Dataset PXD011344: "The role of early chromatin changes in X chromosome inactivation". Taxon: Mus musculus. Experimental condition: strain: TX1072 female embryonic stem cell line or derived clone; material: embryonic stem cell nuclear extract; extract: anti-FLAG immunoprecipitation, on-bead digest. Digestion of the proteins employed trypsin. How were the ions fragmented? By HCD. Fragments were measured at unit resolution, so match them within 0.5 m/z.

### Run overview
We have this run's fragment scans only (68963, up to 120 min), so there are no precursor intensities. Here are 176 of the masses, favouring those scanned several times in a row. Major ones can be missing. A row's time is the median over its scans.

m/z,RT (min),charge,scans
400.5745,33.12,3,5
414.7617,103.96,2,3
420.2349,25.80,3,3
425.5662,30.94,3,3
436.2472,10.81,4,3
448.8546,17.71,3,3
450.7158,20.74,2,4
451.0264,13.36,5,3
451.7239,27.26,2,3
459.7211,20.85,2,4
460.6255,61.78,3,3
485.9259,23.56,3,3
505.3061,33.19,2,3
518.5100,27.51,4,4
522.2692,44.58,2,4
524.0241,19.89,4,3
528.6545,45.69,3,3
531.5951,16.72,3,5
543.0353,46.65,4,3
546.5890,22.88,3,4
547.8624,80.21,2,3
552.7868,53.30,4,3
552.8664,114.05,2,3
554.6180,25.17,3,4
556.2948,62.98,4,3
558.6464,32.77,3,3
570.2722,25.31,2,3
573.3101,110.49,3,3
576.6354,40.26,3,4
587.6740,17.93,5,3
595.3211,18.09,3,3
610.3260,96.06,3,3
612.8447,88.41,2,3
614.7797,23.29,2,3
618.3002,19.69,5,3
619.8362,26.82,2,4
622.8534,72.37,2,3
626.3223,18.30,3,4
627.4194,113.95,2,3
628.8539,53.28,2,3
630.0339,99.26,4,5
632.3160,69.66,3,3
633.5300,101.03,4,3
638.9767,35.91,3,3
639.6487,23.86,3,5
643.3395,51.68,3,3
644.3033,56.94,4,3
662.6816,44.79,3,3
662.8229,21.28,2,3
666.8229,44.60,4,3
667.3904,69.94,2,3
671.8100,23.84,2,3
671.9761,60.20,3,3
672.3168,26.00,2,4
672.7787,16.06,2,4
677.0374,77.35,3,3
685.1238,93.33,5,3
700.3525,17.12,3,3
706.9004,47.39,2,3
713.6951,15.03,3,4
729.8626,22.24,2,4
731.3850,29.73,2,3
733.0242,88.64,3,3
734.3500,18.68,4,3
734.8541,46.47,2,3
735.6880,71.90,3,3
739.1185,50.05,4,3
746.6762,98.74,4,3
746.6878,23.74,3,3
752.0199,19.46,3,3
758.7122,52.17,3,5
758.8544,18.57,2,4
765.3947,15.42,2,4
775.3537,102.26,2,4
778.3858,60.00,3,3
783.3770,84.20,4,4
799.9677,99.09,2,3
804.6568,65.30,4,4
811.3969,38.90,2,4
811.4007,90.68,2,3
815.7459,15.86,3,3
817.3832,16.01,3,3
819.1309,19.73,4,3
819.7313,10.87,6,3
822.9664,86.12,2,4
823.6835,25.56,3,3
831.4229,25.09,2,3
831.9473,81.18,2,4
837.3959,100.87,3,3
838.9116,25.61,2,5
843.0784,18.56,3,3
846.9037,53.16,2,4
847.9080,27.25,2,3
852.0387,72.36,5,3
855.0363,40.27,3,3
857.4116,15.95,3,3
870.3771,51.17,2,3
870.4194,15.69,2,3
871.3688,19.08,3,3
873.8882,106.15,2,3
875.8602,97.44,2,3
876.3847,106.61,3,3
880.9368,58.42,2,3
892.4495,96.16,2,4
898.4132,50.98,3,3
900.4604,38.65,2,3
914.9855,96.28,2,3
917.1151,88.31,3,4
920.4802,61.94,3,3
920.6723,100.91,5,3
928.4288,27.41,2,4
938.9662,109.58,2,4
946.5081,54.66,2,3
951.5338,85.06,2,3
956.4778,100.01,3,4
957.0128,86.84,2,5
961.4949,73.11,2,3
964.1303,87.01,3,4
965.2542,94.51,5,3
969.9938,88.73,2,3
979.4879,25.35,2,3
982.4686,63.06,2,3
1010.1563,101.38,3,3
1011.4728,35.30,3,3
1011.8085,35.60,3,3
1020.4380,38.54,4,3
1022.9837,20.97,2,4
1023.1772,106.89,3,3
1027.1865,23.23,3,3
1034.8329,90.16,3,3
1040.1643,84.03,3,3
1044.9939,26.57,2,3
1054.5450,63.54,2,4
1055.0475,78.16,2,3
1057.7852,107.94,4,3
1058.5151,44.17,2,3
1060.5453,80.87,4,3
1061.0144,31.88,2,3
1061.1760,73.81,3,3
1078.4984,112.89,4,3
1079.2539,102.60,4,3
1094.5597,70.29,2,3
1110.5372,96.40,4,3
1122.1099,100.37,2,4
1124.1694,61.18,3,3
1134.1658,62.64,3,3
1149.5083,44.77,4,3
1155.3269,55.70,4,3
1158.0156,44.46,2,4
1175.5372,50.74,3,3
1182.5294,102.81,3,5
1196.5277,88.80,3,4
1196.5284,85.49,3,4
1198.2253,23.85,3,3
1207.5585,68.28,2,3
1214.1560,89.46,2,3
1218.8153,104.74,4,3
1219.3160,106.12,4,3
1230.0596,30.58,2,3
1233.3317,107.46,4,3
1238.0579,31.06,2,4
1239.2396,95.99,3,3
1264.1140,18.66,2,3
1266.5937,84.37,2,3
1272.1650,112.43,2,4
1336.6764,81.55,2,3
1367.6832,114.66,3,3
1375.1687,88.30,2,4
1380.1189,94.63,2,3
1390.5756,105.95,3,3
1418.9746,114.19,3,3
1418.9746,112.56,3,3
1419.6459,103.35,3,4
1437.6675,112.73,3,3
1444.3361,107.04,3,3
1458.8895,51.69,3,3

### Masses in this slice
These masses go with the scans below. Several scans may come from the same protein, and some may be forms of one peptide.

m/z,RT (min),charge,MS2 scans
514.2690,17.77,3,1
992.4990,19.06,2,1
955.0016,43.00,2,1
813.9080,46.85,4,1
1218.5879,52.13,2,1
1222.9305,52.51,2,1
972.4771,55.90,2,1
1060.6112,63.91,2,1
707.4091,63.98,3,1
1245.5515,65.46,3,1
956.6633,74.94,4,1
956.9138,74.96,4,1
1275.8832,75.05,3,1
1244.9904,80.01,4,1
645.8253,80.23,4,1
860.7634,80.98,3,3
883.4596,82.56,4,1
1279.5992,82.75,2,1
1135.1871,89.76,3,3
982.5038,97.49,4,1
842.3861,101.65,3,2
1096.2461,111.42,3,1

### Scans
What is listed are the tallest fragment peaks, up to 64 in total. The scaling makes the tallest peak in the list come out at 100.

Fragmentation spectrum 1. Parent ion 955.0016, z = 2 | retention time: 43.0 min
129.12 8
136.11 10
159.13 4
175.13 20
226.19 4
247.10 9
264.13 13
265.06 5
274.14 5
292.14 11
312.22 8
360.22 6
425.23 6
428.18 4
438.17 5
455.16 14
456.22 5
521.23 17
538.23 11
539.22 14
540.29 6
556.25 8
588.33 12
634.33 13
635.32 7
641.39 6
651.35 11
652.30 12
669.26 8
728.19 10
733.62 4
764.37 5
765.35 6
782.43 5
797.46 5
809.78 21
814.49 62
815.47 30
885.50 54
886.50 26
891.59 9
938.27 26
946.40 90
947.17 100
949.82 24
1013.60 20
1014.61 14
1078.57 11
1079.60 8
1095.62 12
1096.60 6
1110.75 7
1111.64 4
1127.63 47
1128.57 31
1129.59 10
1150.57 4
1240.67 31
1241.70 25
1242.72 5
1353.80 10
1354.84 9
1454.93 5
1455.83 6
Matched peaks: 136.11 is imm(Y), 175.13 is y(1), 264.13 is a(2), 274.14 is b(2)-H2O, 292.14 is b(2), 312.22 is y(2), 425.23 is y(3), 438.17 is b(3)-NH3, 455.16 is b(3), 456.22 is b(3) M+1, 538.23 is b(4)-H2O, 539.22 is b(4)-NH3, 540.29 is b(4)-NH3 M+1, 556.25 is b(4), 588.33 is y(4), 641.39 is a(5), 651.35 is b(5)-H2O, 652.30 is b(5)-NH3, 669.26 is b(5), 728.19 is y(12)^2+, 764.37 is b(6)-H2O, 765.35 is b(6)-NH3, 782.43 is b(6), 797.46 is y(6)-NH3, 809.78 is y(13)^2+, 814.49 is y(6), 815.47 is y(6) M+1, 885.50 is y(7), 886.50 is y(7) M+1, 946.40 is parent-H2O^2+, 1013.60 is y(8), 1014.61 is y(8) M+1, 1078.57 is b(9)-NH3, 1079.60 is b(9)-NH3 M+1, 1095.62 is b(9), 1096.60 is b(9) M+1, 1127.63 is y(9), 1128.57 is y(9) M+1, 1240.67 is y(10), 1241.70 is y(10) M+1, 1353.80 is y(11), 1354.84 is y(11) M+1, 1454.93 is y(12)
Proposed sequence: QYYTLLNKAPEYLHR
ID confidence: very high
Next best: none in contention
Protein: Ras GTPase-activating protein-binding protein 2 (G3bp2, P97379)

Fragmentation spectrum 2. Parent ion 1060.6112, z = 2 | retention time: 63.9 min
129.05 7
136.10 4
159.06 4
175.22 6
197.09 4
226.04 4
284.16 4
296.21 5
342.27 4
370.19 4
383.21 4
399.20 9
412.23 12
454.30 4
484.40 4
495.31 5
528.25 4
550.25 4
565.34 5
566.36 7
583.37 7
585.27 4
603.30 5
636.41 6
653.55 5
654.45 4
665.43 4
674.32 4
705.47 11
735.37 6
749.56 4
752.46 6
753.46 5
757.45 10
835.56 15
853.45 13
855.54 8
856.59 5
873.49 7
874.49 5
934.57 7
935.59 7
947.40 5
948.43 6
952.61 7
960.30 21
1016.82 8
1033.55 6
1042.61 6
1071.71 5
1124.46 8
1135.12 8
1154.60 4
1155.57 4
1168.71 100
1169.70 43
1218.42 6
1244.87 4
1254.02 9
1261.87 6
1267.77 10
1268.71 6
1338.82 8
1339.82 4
Matched peaks: 129.05 is y(1)-H2O, 412.23 is y(4), 484.40 is b(5), 565.34 is b(6)-H2O, 566.36 is b(6)-NH3, 583.37 is b(6), 636.41 is b(7)-H2O, 654.45 is b(7), 705.47 is y(7), 835.56 is b(9)-H2O, 853.45 is b(9), 855.54 is y(9)-H2O, 873.49 is y(9), 874.49 is y(9) M+1, 934.57 is b(10)-H2O, 952.61 is b(10), 1071.71 is y(11), 1168.71 is y(12), 1169.70 is y(12) M+1, 1267.77 is y(13), 1268.71 is y(13) M+1, 1338.82 is y(14), 1339.82 is y(14) M+1
Proposed sequence: TVSPVVAQAVPPTPAPPVPPAK
ID confidence: very high
Next best: none in contention
Protein: Ras association (RalGDS/AF-6) and pleckstrin homology domains 1 (Raph1, F2Z3U3)

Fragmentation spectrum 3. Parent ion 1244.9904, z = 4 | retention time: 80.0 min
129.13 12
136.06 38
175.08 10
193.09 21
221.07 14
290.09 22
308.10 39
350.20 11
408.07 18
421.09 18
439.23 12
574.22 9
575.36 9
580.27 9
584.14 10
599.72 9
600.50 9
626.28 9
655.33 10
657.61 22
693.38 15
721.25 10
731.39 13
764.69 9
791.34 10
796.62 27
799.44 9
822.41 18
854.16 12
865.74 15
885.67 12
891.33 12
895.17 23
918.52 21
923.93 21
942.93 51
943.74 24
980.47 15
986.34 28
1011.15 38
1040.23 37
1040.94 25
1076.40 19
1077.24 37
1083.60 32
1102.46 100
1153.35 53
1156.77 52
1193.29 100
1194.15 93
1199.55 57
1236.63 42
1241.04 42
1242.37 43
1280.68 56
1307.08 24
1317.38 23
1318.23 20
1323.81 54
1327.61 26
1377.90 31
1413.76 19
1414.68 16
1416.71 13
Matched peaks: 136.06 is imm(Y), 175.08 is y(1), 193.09 is a(2), 221.07 is b(2), 290.09 is b(3)-H2O, 308.10 is b(3), 421.09 is b(4)-H2O, 439.23 is b(4), 574.22 is a(5), 580.27 is y(4), 584.14 is b(5)-H2O, 599.72 is y(9)^2+, 657.61 is y(10)^2+, 693.38 is y(5), 731.39 is b(6), 796.62 is y(12)^2+, 822.41 is y(6), 854.16 is y(13)^2+, 885.67 is y(21)^3+, 918.52 is y(14)^2+, 923.93 is y(22)^3+, 942.93 is y(23)^3+, 1011.15 is y(16)^2+, 1040.23 is y(25)^3+, 1083.60 is y(26)^3+, 1102.46 is y(27)^3+, 1156.77 is y(28)^3+, 1199.55 is y(29)^3+, 1242.37 is y(30)^3+, 1280.68 is y(31)^3+, 1327.61 is y(21)^2+, 1377.90 is y(33)^3+, 1413.76 is y(23)^2+
Proposed sequence: GYSMYEDYENEQYGEYEGDEEEDMGKEDYDDFTKELNQYR as its M+1 isotope
ID confidence: low
Next best: GYSMYEDYEN[Deamidated]EQYGEYEGDEEEDMGKEDYDDFTKELNQYR, very low; GYSMYEDYENEQ[Deamidated]YGEYEGDEEEDMGKEDYDDFTKELNQYR, very low
Protein: Zinc finger CCCH domain-containing protein 4 (Zc3h4, Q6ZPZ3)

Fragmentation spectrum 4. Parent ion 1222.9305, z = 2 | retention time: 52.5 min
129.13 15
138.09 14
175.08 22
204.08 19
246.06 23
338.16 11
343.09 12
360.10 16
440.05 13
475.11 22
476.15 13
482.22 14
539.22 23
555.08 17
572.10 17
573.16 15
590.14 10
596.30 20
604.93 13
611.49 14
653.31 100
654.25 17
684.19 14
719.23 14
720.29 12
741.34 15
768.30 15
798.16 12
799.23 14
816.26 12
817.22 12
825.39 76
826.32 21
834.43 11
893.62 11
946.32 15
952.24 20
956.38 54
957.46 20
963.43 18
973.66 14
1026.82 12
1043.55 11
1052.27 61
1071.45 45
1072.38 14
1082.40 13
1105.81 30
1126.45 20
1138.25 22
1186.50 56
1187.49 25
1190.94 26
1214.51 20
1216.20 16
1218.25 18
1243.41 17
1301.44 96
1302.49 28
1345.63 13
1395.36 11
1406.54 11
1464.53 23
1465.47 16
Matched peaks: 175.08 is y(1), 246.06 is b(3), 338.16 is y(2), 343.09 is b(4)-NH3, 360.10 is b(4), 475.11 is b(5), 482.22 is y(4), 539.22 is y(5), 572.10 is b(6)-H2O, 590.14 is b(6), 596.30 is y(6), 653.31 is y(7), 654.25 is y(7) M+1, 719.23 is b(7), 768.30 is y(8), 816.26 is b(8)-H2O, 825.39 is y(9), 826.32 is y(9) M+1, 956.38 is y(10), 957.46 is y(10) M+1, 1043.55 is y(19)^2+, 1071.45 is y(11), 1072.38 is y(11) M+1, 1126.45 is b(10)-H2O, 1186.50 is y(12), 1187.49 is y(12) M+1, 1301.44 is y(13), 1302.49 is y(13) M+1, 1464.53 is y(14), 1465.47 is y(14) M+1
Proposed sequence: GGMNDDEDFYDDDMGDGGGGSYR
ID confidence: very high
Next best: none in contention
Protein: Zinc finger CCCH domain-containing protein 4 (Zc3h4, Q6ZPZ3)

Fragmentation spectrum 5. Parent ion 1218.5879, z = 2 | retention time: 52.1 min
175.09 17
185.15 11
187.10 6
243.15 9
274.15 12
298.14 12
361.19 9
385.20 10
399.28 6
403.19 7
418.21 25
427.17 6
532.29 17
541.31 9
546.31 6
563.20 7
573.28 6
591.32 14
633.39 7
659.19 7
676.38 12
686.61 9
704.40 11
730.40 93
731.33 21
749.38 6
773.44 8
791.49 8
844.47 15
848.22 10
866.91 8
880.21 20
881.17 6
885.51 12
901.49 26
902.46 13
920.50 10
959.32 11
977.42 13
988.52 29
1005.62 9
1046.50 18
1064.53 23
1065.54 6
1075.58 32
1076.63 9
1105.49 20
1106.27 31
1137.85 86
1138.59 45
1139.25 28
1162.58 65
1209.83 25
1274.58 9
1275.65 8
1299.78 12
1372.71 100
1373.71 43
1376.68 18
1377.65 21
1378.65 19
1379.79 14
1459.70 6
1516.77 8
Matched peaks: 175.09 is y(1), 185.15 is b(2), 274.15 is y(2), 298.14 is b(3), 361.19 is y(3), 399.28 is a(4), 418.21 is y(4), 427.17 is b(4), 532.29 is y(5), 541.31 is b(6), 633.39 is y(6), 676.38 is a(7), 704.40 is b(7), 730.40 is y(7), 731.33 is y(7) M+1, 773.44 is b(8)-H2O, 791.49 is b(8), 844.47 is y(8), 866.91 is y(18)^2+, 901.49 is y(9), 920.50 is b(9), 977.42 is b(10), 988.52 is y(10), 1005.62 is y(21)^2+, 1046.50 is b(11)-H2O, 1064.53 is b(11), 1065.54 is b(11) M+1, 1075.58 is y(11), 1076.63 is y(11) M+1, 1162.58 is y(12), 1209.83 is parent-H2O^2+, 1274.58 is b(13), 1275.65 is y(13), 1372.71 is y(14), 1373.71 is y(14) M+1, 1459.70 is y(15), 1516.77 is y(16)
Proposed sequence: LALEGGYSEGSPLSSSGNPTNGSVR
ID confidence: very high
Next best: none in contention
Protein: NEDD4-binding protein 2-like 2 (N4bp2, F8VQG7)

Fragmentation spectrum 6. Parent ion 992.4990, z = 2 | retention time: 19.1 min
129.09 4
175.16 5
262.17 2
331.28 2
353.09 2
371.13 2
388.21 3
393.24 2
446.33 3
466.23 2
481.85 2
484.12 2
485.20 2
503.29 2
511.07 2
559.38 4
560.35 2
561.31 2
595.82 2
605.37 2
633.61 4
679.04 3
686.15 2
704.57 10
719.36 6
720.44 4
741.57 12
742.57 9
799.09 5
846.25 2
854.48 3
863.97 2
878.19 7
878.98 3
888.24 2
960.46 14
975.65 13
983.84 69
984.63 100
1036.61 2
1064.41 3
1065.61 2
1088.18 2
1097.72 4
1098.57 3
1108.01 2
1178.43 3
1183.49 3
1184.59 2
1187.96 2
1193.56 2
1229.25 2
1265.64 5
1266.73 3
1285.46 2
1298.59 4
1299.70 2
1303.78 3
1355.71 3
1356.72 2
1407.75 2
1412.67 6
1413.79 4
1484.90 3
Matched peaks: 175.16 is y(1), 371.13 is b(4)-NH3, 388.21 is b(4), 446.33 is y(4), 559.38 is y(5), 704.57 is b(17)-H2O^2+, 741.57 is y(7)-H2O, 799.09 is y(18)^2+, 878.19 is y(20)^2+, 960.46 is y(10), 983.84 is parent-H2O^2+, 1064.41 is b(13)-NH3, 1097.72 is y(11), 1098.57 is y(11) M+1, 1298.59 is y(14), 1299.70 is y(14) M+1, 1355.71 is y(15), 1356.72 is y(15) M+1, 1407.75 is b(17)-H2O, 1412.67 is y(16), 1413.79 is y(16) M+1
Proposed sequence: QTGTLAGGGGSHGGSAELSALR
ID confidence: very high
Next best: none in contention
Protein: Angiomotin-like protein 2 (Amotl2, Q8K371)

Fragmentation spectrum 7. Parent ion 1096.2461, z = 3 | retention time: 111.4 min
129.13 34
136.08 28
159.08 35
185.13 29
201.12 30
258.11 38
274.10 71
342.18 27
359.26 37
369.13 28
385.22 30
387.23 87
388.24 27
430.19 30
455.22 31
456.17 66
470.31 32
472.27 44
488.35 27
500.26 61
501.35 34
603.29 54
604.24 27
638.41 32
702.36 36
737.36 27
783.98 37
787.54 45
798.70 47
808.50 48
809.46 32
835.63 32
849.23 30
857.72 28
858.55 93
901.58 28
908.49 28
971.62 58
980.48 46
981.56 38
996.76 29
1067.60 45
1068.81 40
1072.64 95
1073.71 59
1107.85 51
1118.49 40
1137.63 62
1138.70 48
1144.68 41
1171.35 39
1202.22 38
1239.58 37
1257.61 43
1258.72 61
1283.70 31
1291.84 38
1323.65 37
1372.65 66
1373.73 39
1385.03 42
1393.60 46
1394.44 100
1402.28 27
Matched peaks: 129.13 is y(1)-H2O, 274.10 is b(3), 342.18 is y(3)-NH3, 359.26 is y(3), 369.13 is b(4)-H2O, 387.23 is b(4), 388.24 is b(4) M+1, 488.35 is y(4), 500.26 is b(5), 783.98 is b(15)^2+, 787.54 is y(7), 857.72 is b(16)^2+, 858.55 is y(8), 908.49 is b(9)-NH3, 971.62 is y(9), 1072.64 is y(10), 1073.71 is y(10) M+1, 1107.85 is b(21)^2+, 1137.63 is b(11), 1138.70 is b(11) M+1, 1257.61 is y(12), 1323.65 is b(13), 1372.65 is y(13), 1373.73 is y(13) M+1, 1393.60 is y(26)^2+
Proposed sequence: SGELLPGDRLVSVNEFSLDNATLAEAVEVLK as its M+1 isotope
ID confidence: high
Next best: none in contention
Protein: InaD-like protein (Patj, Q63ZW7)

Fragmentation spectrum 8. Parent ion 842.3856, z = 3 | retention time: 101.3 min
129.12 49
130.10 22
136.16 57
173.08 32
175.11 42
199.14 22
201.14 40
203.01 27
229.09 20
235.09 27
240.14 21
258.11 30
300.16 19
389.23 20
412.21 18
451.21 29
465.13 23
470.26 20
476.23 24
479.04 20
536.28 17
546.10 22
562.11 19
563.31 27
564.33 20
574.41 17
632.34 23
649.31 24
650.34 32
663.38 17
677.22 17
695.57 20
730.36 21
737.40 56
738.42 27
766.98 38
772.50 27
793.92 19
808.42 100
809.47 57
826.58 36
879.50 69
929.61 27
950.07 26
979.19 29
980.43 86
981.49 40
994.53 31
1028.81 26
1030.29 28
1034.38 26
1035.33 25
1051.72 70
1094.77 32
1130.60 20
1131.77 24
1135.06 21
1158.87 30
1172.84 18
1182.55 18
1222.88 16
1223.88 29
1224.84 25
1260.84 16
Matched peaks: none made
Proposed sequence: no confident match

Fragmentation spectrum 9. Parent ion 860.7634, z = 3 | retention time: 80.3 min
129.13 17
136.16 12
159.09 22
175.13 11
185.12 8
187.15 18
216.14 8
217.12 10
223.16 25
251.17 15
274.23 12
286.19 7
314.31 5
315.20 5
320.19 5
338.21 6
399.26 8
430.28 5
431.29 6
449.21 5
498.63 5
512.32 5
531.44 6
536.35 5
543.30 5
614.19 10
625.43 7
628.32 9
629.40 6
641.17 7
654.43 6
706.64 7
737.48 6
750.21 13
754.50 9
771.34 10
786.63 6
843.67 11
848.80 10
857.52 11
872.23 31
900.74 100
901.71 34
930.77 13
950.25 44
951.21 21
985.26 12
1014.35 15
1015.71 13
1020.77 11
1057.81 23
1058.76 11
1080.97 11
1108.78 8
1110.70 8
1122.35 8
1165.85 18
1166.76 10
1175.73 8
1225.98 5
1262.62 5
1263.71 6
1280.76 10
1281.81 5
Matched peaks: 136.16 is imm(Y), 175.13 is y(1), 223.16 is a(2), 251.17 is b(2), 320.19 is b(3)-H2O, 338.21 is b(3), 399.26 is y(3), 449.21 is b(4)-H2O, 512.32 is y(4), 536.35 is b(5)-H2O, 625.43 is y(5), 641.17 is y(11)^2+, 706.64 is y(12)^2+, 737.48 is y(6)-NH3, 750.21 is y(13)^2+, 754.50 is y(6), 872.23 is y(15)^2+, 900.74 is y(16)^2+, 950.25 is y(17)^2+, 1014.35 is y(18)^2+, 1057.81 is y(19)^2+, 1110.70 is y(9), 1122.35 is y(20)^2+, 1165.85 is y(21)^2+, 1263.71 is y(11)-NH3, 1280.76 is y(11), 1281.81 is y(11) M+1
Proposed sequence: SYSESQVGPFSMGLDLKEIISHR
ID confidence: very high
Next best: none in contention
Protein: NEDD4-binding protein 2-like 2 (N4bp2, F8VQG7)

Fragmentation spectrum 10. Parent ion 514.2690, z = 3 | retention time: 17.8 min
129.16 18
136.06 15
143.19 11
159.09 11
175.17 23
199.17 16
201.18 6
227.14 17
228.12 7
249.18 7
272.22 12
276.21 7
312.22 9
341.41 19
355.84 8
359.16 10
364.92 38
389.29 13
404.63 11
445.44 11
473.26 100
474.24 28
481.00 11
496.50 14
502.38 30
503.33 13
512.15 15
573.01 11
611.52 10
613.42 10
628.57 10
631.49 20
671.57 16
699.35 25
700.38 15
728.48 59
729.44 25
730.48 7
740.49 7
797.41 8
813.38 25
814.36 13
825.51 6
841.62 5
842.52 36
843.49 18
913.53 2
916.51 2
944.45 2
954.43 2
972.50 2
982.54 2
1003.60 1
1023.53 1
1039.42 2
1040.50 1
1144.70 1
Matched peaks: 129.16 is a(1), 175.17 is y(1), 276.21 is y(2), 341.41 is b(6)-H2O^2+, 355.84 is y(6)-H2O^2+, 359.16 is b(3), 364.92 is y(6)^2+, 389.29 is y(3), 473.26 is b(4), 474.24 is b(4) M+1, 502.38 is y(4), 503.33 is y(4) M+1, 613.42 is y(5)-H2O, 631.49 is y(5), 699.35 is b(6), 728.48 is y(6), 729.44 is y(6) M+1, 813.38 is b(7), 814.36 is b(7) M+1, 825.51 is y(7)-NH3, 842.52 is y(7), 843.49 is y(7) M+1, 954.43 is y(8)-NH3, 1039.42 is b(9), 1040.50 is b(9) M+1
Proposed sequence: RAMNPENPELITR
ID confidence: very high
Next best: none in contention
Protein: NEDD4-binding protein 2-like 2 (N4bp2, F8VQG7)

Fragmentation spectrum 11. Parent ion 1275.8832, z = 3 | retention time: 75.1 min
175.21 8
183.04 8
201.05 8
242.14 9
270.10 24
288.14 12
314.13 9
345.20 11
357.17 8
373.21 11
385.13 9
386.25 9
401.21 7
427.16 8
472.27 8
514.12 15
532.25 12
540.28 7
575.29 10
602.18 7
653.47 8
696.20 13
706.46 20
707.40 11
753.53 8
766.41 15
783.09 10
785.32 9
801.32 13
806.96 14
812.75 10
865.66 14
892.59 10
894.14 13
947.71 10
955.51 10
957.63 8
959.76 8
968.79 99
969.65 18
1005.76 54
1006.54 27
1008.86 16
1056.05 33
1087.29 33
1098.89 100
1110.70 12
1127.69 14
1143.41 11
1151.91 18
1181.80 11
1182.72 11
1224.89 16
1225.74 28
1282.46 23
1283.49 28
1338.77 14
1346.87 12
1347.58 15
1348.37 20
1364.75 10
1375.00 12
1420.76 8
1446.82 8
Matched peaks: 183.04 is b(2)-H2O, 201.05 is b(2), 385.13 is y(3)-H2O, 427.16 is b(4)-H2O, 514.12 is b(5)-H2O, 532.25 is b(5), 540.28 is y(4), 653.47 is y(5), 696.20 is y(11)^2+, 753.53 is y(12)^2+, 801.32 is b(8), 1005.76 is y(16)^2+, 1087.29 is y(17)^2+, 1151.91 is y(18)^2+, 1224.89 is y(19)^2+, 1282.46 is y(20)^2+, 1346.87 is y(21)^2+, 1347.58 is a(13)
Proposed sequence: EAEDSPGDPSFQDFEYPEYDDYRAEAFLHQQK as its M+2 isotope
ID confidence: high
Next best: none in contention
Protein: NEDD4-binding protein 2-like 2 (N4bp2, F8VQG7)

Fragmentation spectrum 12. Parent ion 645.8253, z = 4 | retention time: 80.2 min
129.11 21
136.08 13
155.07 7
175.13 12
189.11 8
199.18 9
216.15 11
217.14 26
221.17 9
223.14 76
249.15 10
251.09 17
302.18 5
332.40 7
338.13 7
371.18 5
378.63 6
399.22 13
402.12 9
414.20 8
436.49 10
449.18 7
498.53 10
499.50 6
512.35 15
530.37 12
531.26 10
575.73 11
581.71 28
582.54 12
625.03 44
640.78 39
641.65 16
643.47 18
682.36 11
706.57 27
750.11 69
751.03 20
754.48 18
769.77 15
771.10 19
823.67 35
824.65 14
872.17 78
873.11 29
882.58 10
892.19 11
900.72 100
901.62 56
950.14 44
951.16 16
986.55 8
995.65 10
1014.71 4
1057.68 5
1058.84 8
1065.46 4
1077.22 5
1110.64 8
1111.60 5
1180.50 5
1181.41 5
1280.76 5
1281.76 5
Same neutral mass as scan 9, in a different charge state and at about the same time. Recurring here: scan 9's y(11), y(11)^2+, y(12)^2+, y(13)^2+, y(15)^2+, y(16)^2+, y(17)^2+ and y(19)^2+.
Matched peaks: 136.08 is imm(Y), 175.13 is y(1), 223.14 is a(2), 251.09 is b(2), 338.13 is b(3), 399.22 is y(3), 449.18 is b(4)-H2O, 498.53 is y(8)^2+, 512.35 is y(4), 581.71 is y(15)^3+, 640.78 is y(11)^2+, 682.36 is b(6), 706.57 is y(12)^2+, 750.11 is y(13)^2+, 754.48 is y(6), 823.67 is y(14)^2+, 872.17 is y(15)^2+, 882.58 is y(7), 900.72 is y(16)^2+, 950.14 is y(17)^2+, 995.65 is y(8), 1057.68 is y(19)^2+, 1065.46 is b(10)-NH3, 1110.64 is y(9), 1111.60 is y(9) M+1, 1280.76 is y(11), 1281.76 is y(11) M+1
Proposed sequence: SYSESQVGPFSMGLDLKEIISHR
ID confidence: very high
Next best: none in contention
Protein: NEDD4-binding protein 2-like 2 (N4bp2, F8VQG7)

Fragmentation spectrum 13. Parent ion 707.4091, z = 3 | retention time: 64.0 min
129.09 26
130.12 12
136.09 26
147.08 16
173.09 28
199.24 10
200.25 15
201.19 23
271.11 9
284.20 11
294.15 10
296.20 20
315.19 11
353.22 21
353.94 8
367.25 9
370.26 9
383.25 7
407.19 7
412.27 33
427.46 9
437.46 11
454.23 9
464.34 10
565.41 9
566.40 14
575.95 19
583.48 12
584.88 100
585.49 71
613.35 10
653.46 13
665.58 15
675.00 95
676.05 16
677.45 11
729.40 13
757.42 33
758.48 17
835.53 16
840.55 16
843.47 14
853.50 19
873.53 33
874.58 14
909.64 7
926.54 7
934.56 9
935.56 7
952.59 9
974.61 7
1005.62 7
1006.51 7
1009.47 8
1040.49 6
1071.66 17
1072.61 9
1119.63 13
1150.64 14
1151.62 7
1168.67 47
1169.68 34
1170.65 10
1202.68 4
The same neutral mass as scan 2, in a different charge state and at about the same time. Shared peaks include that scan's b(6), b(9), b(10), y(4), y(9), y(11) and y(12).
Matched peaks: 129.09 is y(1)-H2O, 147.08 is y(1), 173.09 is a(2), 200.25 is y(2)-H2O, 201.19 is b(2), 315.19 is y(3), 353.22 is y(7)^2+, 367.25 is b(4)-H2O, 412.27 is y(4), 437.46 is y(9)^2+, 575.95 is y(12)-H2O^2+, 583.48 is b(6), 584.88 is y(12)^2+, 757.42 is b(16)^2+, 835.53 is b(9)-H2O, 853.50 is b(9), 873.53 is y(9), 874.58 is y(9) M+1, 934.56 is b(10)-H2O, 952.59 is b(10), 974.61 is y(10), 1071.66 is y(11), 1072.61 is y(11) M+1, 1150.64 is y(12)-H2O, 1168.67 is y(12), 1169.68 is y(12) M+1
Proposed sequence: TVSPVVAQAVPPTPAPPVPPAK
ID confidence: very high
Next best: none in contention
Protein: Ras association (RalGDS/AF-6) and pleckstrin homology domains 1 (Raph1, F2Z3U3)

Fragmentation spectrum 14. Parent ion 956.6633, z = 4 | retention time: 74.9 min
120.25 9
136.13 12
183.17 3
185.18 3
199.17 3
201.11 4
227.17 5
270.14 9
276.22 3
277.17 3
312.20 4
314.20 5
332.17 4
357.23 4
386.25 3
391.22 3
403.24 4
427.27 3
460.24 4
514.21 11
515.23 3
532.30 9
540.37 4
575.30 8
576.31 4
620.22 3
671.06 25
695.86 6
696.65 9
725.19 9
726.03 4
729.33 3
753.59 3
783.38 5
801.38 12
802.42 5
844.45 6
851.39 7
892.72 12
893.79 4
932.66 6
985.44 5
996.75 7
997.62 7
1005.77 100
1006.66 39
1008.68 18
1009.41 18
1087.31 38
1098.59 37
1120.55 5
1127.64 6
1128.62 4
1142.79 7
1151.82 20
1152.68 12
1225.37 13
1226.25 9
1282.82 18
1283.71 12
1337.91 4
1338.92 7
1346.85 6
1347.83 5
Matched peaks: 120.25 is imm(F), 136.13 is imm(Y), 183.17 is b(2)-H2O, 201.11 is b(2), 312.20 is b(3)-H2O, 386.25 is y(3)-NH3, 403.24 is y(3), 514.21 is b(5)-H2O, 515.23 is b(5)-H2O M+1, 532.30 is b(5), 540.37 is y(4), 671.06 is y(16)^3+, 695.86 is y(11)^2+, 725.19 is y(17)^3+, 753.59 is y(12)^2+, 801.38 is b(8), 802.42 is b(8) M+1, 985.44 is b(10), 1005.77 is y(16)^2+, 1008.68 is y(24)^3+, 1087.31 is y(17)^2+, 1098.59 is y(27)^3+, 1151.82 is y(18)^2+, 1225.37 is y(19)^2+, 1282.82 is y(20)^2+, 1346.85 is y(21)^2+
Proposed sequence: EAEDSPGDPSFQDFEYPEYDDYRAEAFLHQQK
ID confidence: very high
Next best: none in contention
Protein: NEDD4-binding protein 2-like 2 (N4bp2, F8VQG7)

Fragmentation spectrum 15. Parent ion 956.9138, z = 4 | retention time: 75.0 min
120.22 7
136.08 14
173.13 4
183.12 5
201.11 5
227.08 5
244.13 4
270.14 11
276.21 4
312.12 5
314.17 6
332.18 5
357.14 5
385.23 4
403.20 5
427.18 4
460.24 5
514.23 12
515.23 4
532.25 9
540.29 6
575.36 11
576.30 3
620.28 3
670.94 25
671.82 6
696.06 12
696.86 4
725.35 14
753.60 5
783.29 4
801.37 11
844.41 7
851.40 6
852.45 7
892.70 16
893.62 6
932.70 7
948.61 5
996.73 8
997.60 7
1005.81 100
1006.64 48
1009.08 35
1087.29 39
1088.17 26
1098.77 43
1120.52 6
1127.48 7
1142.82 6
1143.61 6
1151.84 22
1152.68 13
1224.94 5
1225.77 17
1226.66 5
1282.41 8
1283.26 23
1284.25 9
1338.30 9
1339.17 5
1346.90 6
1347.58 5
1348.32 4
Matched peaks: 120.22 is imm(F), 136.08 is imm(Y), 173.13 is a(2), 183.12 is b(2)-H2O, 201.11 is b(2), 312.12 is b(3)-H2O, 385.23 is y(3)-H2O, 403.20 is y(3), 427.18 is b(4)-H2O, 514.23 is b(5)-H2O, 515.23 is b(5)-H2O M+1, 532.25 is b(5), 540.29 is y(4), 670.94 is y(16)^3+, 696.06 is y(11)^2+, 725.35 is y(17)^3+, 753.60 is y(12)^2+, 801.37 is b(8), 1005.81 is y(16)^2+, 1087.29 is y(17)^2+, 1151.84 is y(18)^2+, 1282.41 is y(20)^2+, 1346.90 is y(21)^2+, 1347.58 is a(13)
Proposed sequence: EAEDSPGDPSFQDFEYPEYDDYRAEAFLHQQK as its M+1 isotope
ID confidence: high
Next best: none in contention
Protein: NEDD4-binding protein 2-like 2 (N4bp2, F8VQG7)

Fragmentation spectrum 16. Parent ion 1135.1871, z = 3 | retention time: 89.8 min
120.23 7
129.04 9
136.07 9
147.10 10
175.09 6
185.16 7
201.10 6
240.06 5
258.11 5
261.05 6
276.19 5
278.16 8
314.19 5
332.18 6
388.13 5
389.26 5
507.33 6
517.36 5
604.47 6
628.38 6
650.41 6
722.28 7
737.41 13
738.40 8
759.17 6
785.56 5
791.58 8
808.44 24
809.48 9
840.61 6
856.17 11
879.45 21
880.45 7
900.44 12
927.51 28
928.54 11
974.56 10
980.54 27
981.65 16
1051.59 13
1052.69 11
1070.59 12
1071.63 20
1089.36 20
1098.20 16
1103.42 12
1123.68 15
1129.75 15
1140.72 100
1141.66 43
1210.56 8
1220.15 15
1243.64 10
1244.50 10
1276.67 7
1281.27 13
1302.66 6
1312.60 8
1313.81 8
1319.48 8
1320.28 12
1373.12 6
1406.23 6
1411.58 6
Matched peaks: none made
Proposed sequence: no peptide assigned

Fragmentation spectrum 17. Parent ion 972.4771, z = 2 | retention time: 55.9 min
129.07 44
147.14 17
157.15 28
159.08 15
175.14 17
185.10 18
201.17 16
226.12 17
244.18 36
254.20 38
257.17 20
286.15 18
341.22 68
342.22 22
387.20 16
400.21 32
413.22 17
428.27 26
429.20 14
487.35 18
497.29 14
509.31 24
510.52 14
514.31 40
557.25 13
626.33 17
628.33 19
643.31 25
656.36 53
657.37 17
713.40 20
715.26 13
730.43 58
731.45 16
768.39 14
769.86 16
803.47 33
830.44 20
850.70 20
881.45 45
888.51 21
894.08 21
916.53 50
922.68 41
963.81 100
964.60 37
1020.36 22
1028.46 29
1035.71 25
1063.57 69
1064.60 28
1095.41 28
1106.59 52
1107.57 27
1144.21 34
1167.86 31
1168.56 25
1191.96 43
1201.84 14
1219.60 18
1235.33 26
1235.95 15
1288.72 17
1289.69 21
Matched peaks: 129.07 is a(1) or y(1)-H2O, 147.14 is y(1), 226.12 is a(2) or y(2)-H2O, 244.18 is y(2), 254.20 is b(2), 400.21 is y(3), 497.29 is y(4)-NH3, 509.31 is b(5), 514.31 is y(4), 626.33 is y(5)-NH3, 628.33 is a(6), 643.31 is y(5), 656.36 is b(6), 657.37 is b(6) M+1, 713.40 is y(6)-NH3, 730.43 is y(6), 731.45 is y(6) M+1, 803.47 is b(7), 881.45 is y(7), 888.51 is a(8), 916.53 is b(8), 963.81 is parent-H2O^2+, 1028.46 is y(8), 1063.57 is b(9), 1064.60 is b(9) M+1, 1288.72 is y(10)
Proposed sequence: RPPSAFFLFC[Trioxidation]SENRPK
ID confidence: high
Next best: none in contention
Protein: High mobility group protein B2 (Hmgb2, P30681)

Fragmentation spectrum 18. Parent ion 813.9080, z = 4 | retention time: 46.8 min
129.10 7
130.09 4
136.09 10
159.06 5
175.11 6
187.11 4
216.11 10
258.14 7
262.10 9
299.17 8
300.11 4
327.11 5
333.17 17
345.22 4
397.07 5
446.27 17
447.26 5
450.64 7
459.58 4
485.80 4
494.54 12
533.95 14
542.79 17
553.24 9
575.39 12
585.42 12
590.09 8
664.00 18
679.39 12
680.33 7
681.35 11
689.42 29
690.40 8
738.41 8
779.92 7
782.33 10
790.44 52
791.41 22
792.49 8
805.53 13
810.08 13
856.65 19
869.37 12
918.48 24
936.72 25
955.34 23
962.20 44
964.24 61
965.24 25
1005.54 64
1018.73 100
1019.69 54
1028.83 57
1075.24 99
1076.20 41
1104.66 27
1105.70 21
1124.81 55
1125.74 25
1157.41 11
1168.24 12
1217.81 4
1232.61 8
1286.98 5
Matched peaks: 159.06 is b(2), 175.11 is y(1), 262.10 is y(2), 333.17 is y(3), 345.22 is y(6)^2+, 446.27 is y(4), 447.26 is y(4) M+1, 542.79 is b(11)^2+, 553.24 is b(5), 575.39 is y(5), 664.00 is b(13)^2+, 679.39 is b(20)^3+, 681.35 is b(6), 689.42 is y(6), 690.40 is y(6) M+1, 738.41 is b(7), 790.44 is y(7), 791.41 is y(7) M+1, 856.65 is b(17)^2+, 869.37 is b(8), 918.48 is y(8), 936.72 is b(27)^3+, 962.20 is b(19)^2+, 964.24 is y(18)^2+, 1005.54 is y(9), 1018.73 is b(20)^2+, 1028.83 is y(19)^2+, 1075.24 is b(21)^2+, 1104.66 is y(10), 1105.70 is y(10) M+1, 1124.81 is b(22)^2+, 1157.41 is y(22)^2+, 1168.24 is b(23)^2+, 1217.81 is y(11), 1286.98 is y(25)^2+
Proposed sequence: SAQEHQGMASGLEGTARPNILVSQTNELASR
ID confidence: very high
Next best: none in contention
Protein: Transcription factor 20 (Tcf20, Q9EPQ8)

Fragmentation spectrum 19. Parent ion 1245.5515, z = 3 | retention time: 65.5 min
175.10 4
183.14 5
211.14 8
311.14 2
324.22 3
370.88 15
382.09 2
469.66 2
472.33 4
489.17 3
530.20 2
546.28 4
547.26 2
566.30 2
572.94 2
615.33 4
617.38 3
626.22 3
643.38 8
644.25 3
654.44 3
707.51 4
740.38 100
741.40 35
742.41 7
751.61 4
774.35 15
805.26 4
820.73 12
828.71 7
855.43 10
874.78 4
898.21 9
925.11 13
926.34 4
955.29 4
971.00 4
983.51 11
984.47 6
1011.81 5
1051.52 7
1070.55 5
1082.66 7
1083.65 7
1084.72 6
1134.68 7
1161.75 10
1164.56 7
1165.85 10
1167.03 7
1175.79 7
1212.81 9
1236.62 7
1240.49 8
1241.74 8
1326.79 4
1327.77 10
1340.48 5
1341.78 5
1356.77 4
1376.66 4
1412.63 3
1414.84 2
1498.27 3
Matched peaks: 175.10 is y(1), 183.14 is a(2), 211.14 is b(2), 324.22 is b(3), 370.88 is y(7)^2+, 472.33 is y(4)-NH3, 489.17 is y(4), 546.28 is y(5), 643.38 is y(6), 644.25 is y(6) M+1, 740.38 is y(7), 741.40 is y(7) M+1, 855.43 is y(8), 898.21 is b(16)^2+, 971.00 is y(18)^2+, 983.51 is y(9), 984.47 is y(9) M+1, 1051.52 is b(9), 1082.66 is y(10), 1376.66 is b(25)^2+, 1498.27 is b(27)^2+
Proposed sequence: LPLPDDREDGELEEGELEDDGAEEVQDPPGGQER
ID confidence: high
Next best: none in contention
Protein: Zinc finger CCCH domain-containing protein 4 (Zc3h4, Q6ZPZ3)

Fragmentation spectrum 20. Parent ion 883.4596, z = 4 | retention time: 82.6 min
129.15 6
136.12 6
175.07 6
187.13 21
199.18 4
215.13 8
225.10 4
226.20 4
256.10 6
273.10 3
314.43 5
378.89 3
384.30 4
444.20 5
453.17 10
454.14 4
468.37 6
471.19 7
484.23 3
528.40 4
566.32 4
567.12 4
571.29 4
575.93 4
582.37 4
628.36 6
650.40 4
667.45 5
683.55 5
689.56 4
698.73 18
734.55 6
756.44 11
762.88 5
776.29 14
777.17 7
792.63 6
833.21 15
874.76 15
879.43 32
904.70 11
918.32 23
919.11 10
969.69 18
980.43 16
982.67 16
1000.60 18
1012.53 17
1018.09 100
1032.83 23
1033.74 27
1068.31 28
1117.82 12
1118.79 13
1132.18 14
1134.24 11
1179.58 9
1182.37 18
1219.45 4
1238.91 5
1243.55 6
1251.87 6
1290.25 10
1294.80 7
Matched peaks: 175.07 is y(1), 225.10 is b(2), 378.89 is y(7)^2+, 384.30 is y(3)-H2O, 528.40 is b(9)^2+, 683.55 is y(12)^2+, 698.73 is b(12)^2+, 734.55 is b(13)^2+, 756.44 is y(7), 833.21 is y(15)^2+, 918.32 is y(17)^2+, 980.43 is y(9)-NH3, 1032.83 is y(19)^2+, 1068.31 is y(20)^2+, 1117.82 is y(21)^2+, 1132.18 is y(31)^3+, 1182.37 is y(22)^2+, 1219.45 is b(22)^2+, 1238.91 is y(23)^2+
Proposed sequence: HSELTEEKTLEVATQAVLSVRDPQLPCPGLNR
ID confidence: high
Next best: none in contention
Protein: NEDD4-binding protein 2-like 2 (N4bp2, F8VQG7)

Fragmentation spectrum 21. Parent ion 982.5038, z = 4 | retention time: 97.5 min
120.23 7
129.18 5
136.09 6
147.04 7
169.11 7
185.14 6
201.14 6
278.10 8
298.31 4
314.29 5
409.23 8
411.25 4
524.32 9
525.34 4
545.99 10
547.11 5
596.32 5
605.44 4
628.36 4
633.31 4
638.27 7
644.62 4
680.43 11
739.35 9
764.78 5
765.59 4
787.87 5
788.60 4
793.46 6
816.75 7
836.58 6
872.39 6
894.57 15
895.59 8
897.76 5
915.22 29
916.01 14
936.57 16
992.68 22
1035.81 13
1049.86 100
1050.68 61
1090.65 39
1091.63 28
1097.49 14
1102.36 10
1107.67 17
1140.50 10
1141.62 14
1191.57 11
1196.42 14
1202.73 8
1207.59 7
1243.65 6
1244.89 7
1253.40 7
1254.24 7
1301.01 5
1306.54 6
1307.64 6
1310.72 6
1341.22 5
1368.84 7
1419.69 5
Matched peaks: 120.23 is imm(F), 136.09 is imm(Y), 147.04 is y(1), 201.14 is b(3)^2+, 524.32 is y(4), 525.34 is y(4) M+1, 545.99 is y(10)^2+, 596.32 is y(11)^2+, 605.44 is y(5)-H2O, 680.43 is y(6), 788.60 is b(13)^2+, 793.46 is y(7), 872.39 is b(15)^2+, 894.57 is y(8), 895.59 is y(8) M+1, 915.22 is y(17)^2+, 936.57 is b(16)^2+, 1049.86 is b(18)^2+, 1090.65 is y(10), 1091.63 is y(10) M+1, 1097.49 is b(9), 1102.36 is b(30)^3+, 1191.57 is y(11), 1196.42 is b(21)^2+, 1254.24 is b(22)^2+, 1368.84 is b(24)^2+
Proposed sequence: REDYFGITN[Deamidated]LVEHPAQLNPPVDNDTPVTLGVYLTK
ID confidence: moderate
Next best: REDYFGITNLVEHPAQ[Deamidated]LNPPVDNDTPVTLGVYLTK, very low
The fragments leave the site open.
Protein: U4/U6 small nuclear ribonucleoprotein Prp3 (Prpf3, Q922U1)

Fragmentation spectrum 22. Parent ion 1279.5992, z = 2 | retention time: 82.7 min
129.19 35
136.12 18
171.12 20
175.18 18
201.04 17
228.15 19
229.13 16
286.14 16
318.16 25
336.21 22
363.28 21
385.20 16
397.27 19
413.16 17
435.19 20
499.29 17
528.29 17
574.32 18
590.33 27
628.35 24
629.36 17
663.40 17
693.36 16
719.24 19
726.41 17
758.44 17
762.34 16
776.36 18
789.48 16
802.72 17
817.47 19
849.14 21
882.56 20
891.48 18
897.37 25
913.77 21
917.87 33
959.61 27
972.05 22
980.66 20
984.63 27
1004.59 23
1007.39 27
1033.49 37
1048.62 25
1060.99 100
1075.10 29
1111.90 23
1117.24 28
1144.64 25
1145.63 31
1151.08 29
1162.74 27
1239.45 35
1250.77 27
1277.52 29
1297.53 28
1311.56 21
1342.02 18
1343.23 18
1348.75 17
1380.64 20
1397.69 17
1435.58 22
Matched peaks: 129.19 is y(1)-H2O, 171.12 is b(2)-H2O, 318.16 is b(3)-H2O, 336.21 is b(3), 363.28 is y(3), 435.19 is b(4), 590.33 is y(5), 693.36 is b(6), 762.34 is b(7)-H2O, 817.47 is y(7), 891.48 is b(8)-H2O, 1033.49 is y(9), 1111.90 is y(20)^2+, 1144.64 is y(10)-H2O, 1145.63 is y(10)-NH3, 1162.74 is y(10), 1277.52 is y(11), 1348.75 is y(12), 1435.58 is y(13)
Proposed sequence: STFVEESELTSADESENLNILCK
ID confidence: very high
Next best: none in contention
Protein: NEDD4-binding protein 2-like 2 (N4bp2, F8VQG7)

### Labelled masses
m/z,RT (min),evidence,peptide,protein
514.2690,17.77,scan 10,RAMNPENPELITR,N4bp2
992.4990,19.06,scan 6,QTGTLAGGGGSHGGSAELSALR,Amotl2
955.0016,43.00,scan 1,QYYTLLNKAPEYLHR,G3bp2
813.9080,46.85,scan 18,SAQEHQGMASGLEGTARPNILVSQTNELASR,Tcf20
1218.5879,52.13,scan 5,LALEGGYSEGSPLSSSGNPTNGSVR,N4bp2
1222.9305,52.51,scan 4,GGMNDDEDFYDDDMGDGGGGSYR,Zc3h4
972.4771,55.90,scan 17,RPPSAFFLFC[Trioxidation]SENRPK,Hmgb2
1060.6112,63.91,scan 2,TVSPVVAQAVPPTPAPPVPPAK,Raph1
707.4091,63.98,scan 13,TVSPVVAQAVPPTPAPPVPPAK,Raph1
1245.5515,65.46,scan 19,LPLPDDREDGELEEGELEDDGAEEVQDPPGGQER,Zc3h4
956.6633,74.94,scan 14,EAEDSPGDPSFQDFEYPEYDDYRAEAFLHQQK,N4bp2
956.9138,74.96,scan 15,EAEDSPGDPSFQDFEYPEYDDYRAEAFLHQQK as its M+1 isotope,N4bp2
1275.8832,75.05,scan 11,EAEDSPGDPSFQDFEYPEYDDYRAEAFLHQQK as its M+2 isotope,N4bp2
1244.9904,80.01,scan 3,GYSMYEDYENEQYGEYEGDEEEDMGKEDYDDFTKELNQYR as its M+1 isotope (modification uncertain),Zc3h4
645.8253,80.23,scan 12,SYSESQVGPFSMGLDLKEIISHR,N4bp2
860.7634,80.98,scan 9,SYSESQVGPFSMGLDLKEIISHR,N4bp2
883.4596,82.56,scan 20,HSELTEEKTLEVATQAVLSVRDPQLPCPGLNR,N4bp2
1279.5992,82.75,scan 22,STFVEESELTSADESENLNILCK,N4bp2
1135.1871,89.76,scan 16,unknown,-
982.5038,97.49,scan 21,REDYFGITN[Deamidated]LVEHPAQLNPPVDNDTPVTLGVYLTK (site uncertain),Prpf3
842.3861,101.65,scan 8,unknown,-
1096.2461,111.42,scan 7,SGELLPGDRLVSVNEFSLDNATLAEAVEVLK as its M+1 isotope,Patj

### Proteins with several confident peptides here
- Scans 3, 4 and 19: 3 peptides of Zinc finger CCCH domain-containing protein 4 (Zc3h4, Q6ZPZ3). These scans cover residues 48-81, 189-228 and 354-376 of its 1304 residues.
- Scans 5, 9, 10, 11, 12, 14, 15, 20 and 22: 6 peptides of NEDD4-binding protein 2-like 2 (N4bp2, F8VQG7). These scans cover residues 151-175, 549-580, 985-1007, 1054-1076, 1117-1129 and 1509-1540 of its 1678 residues.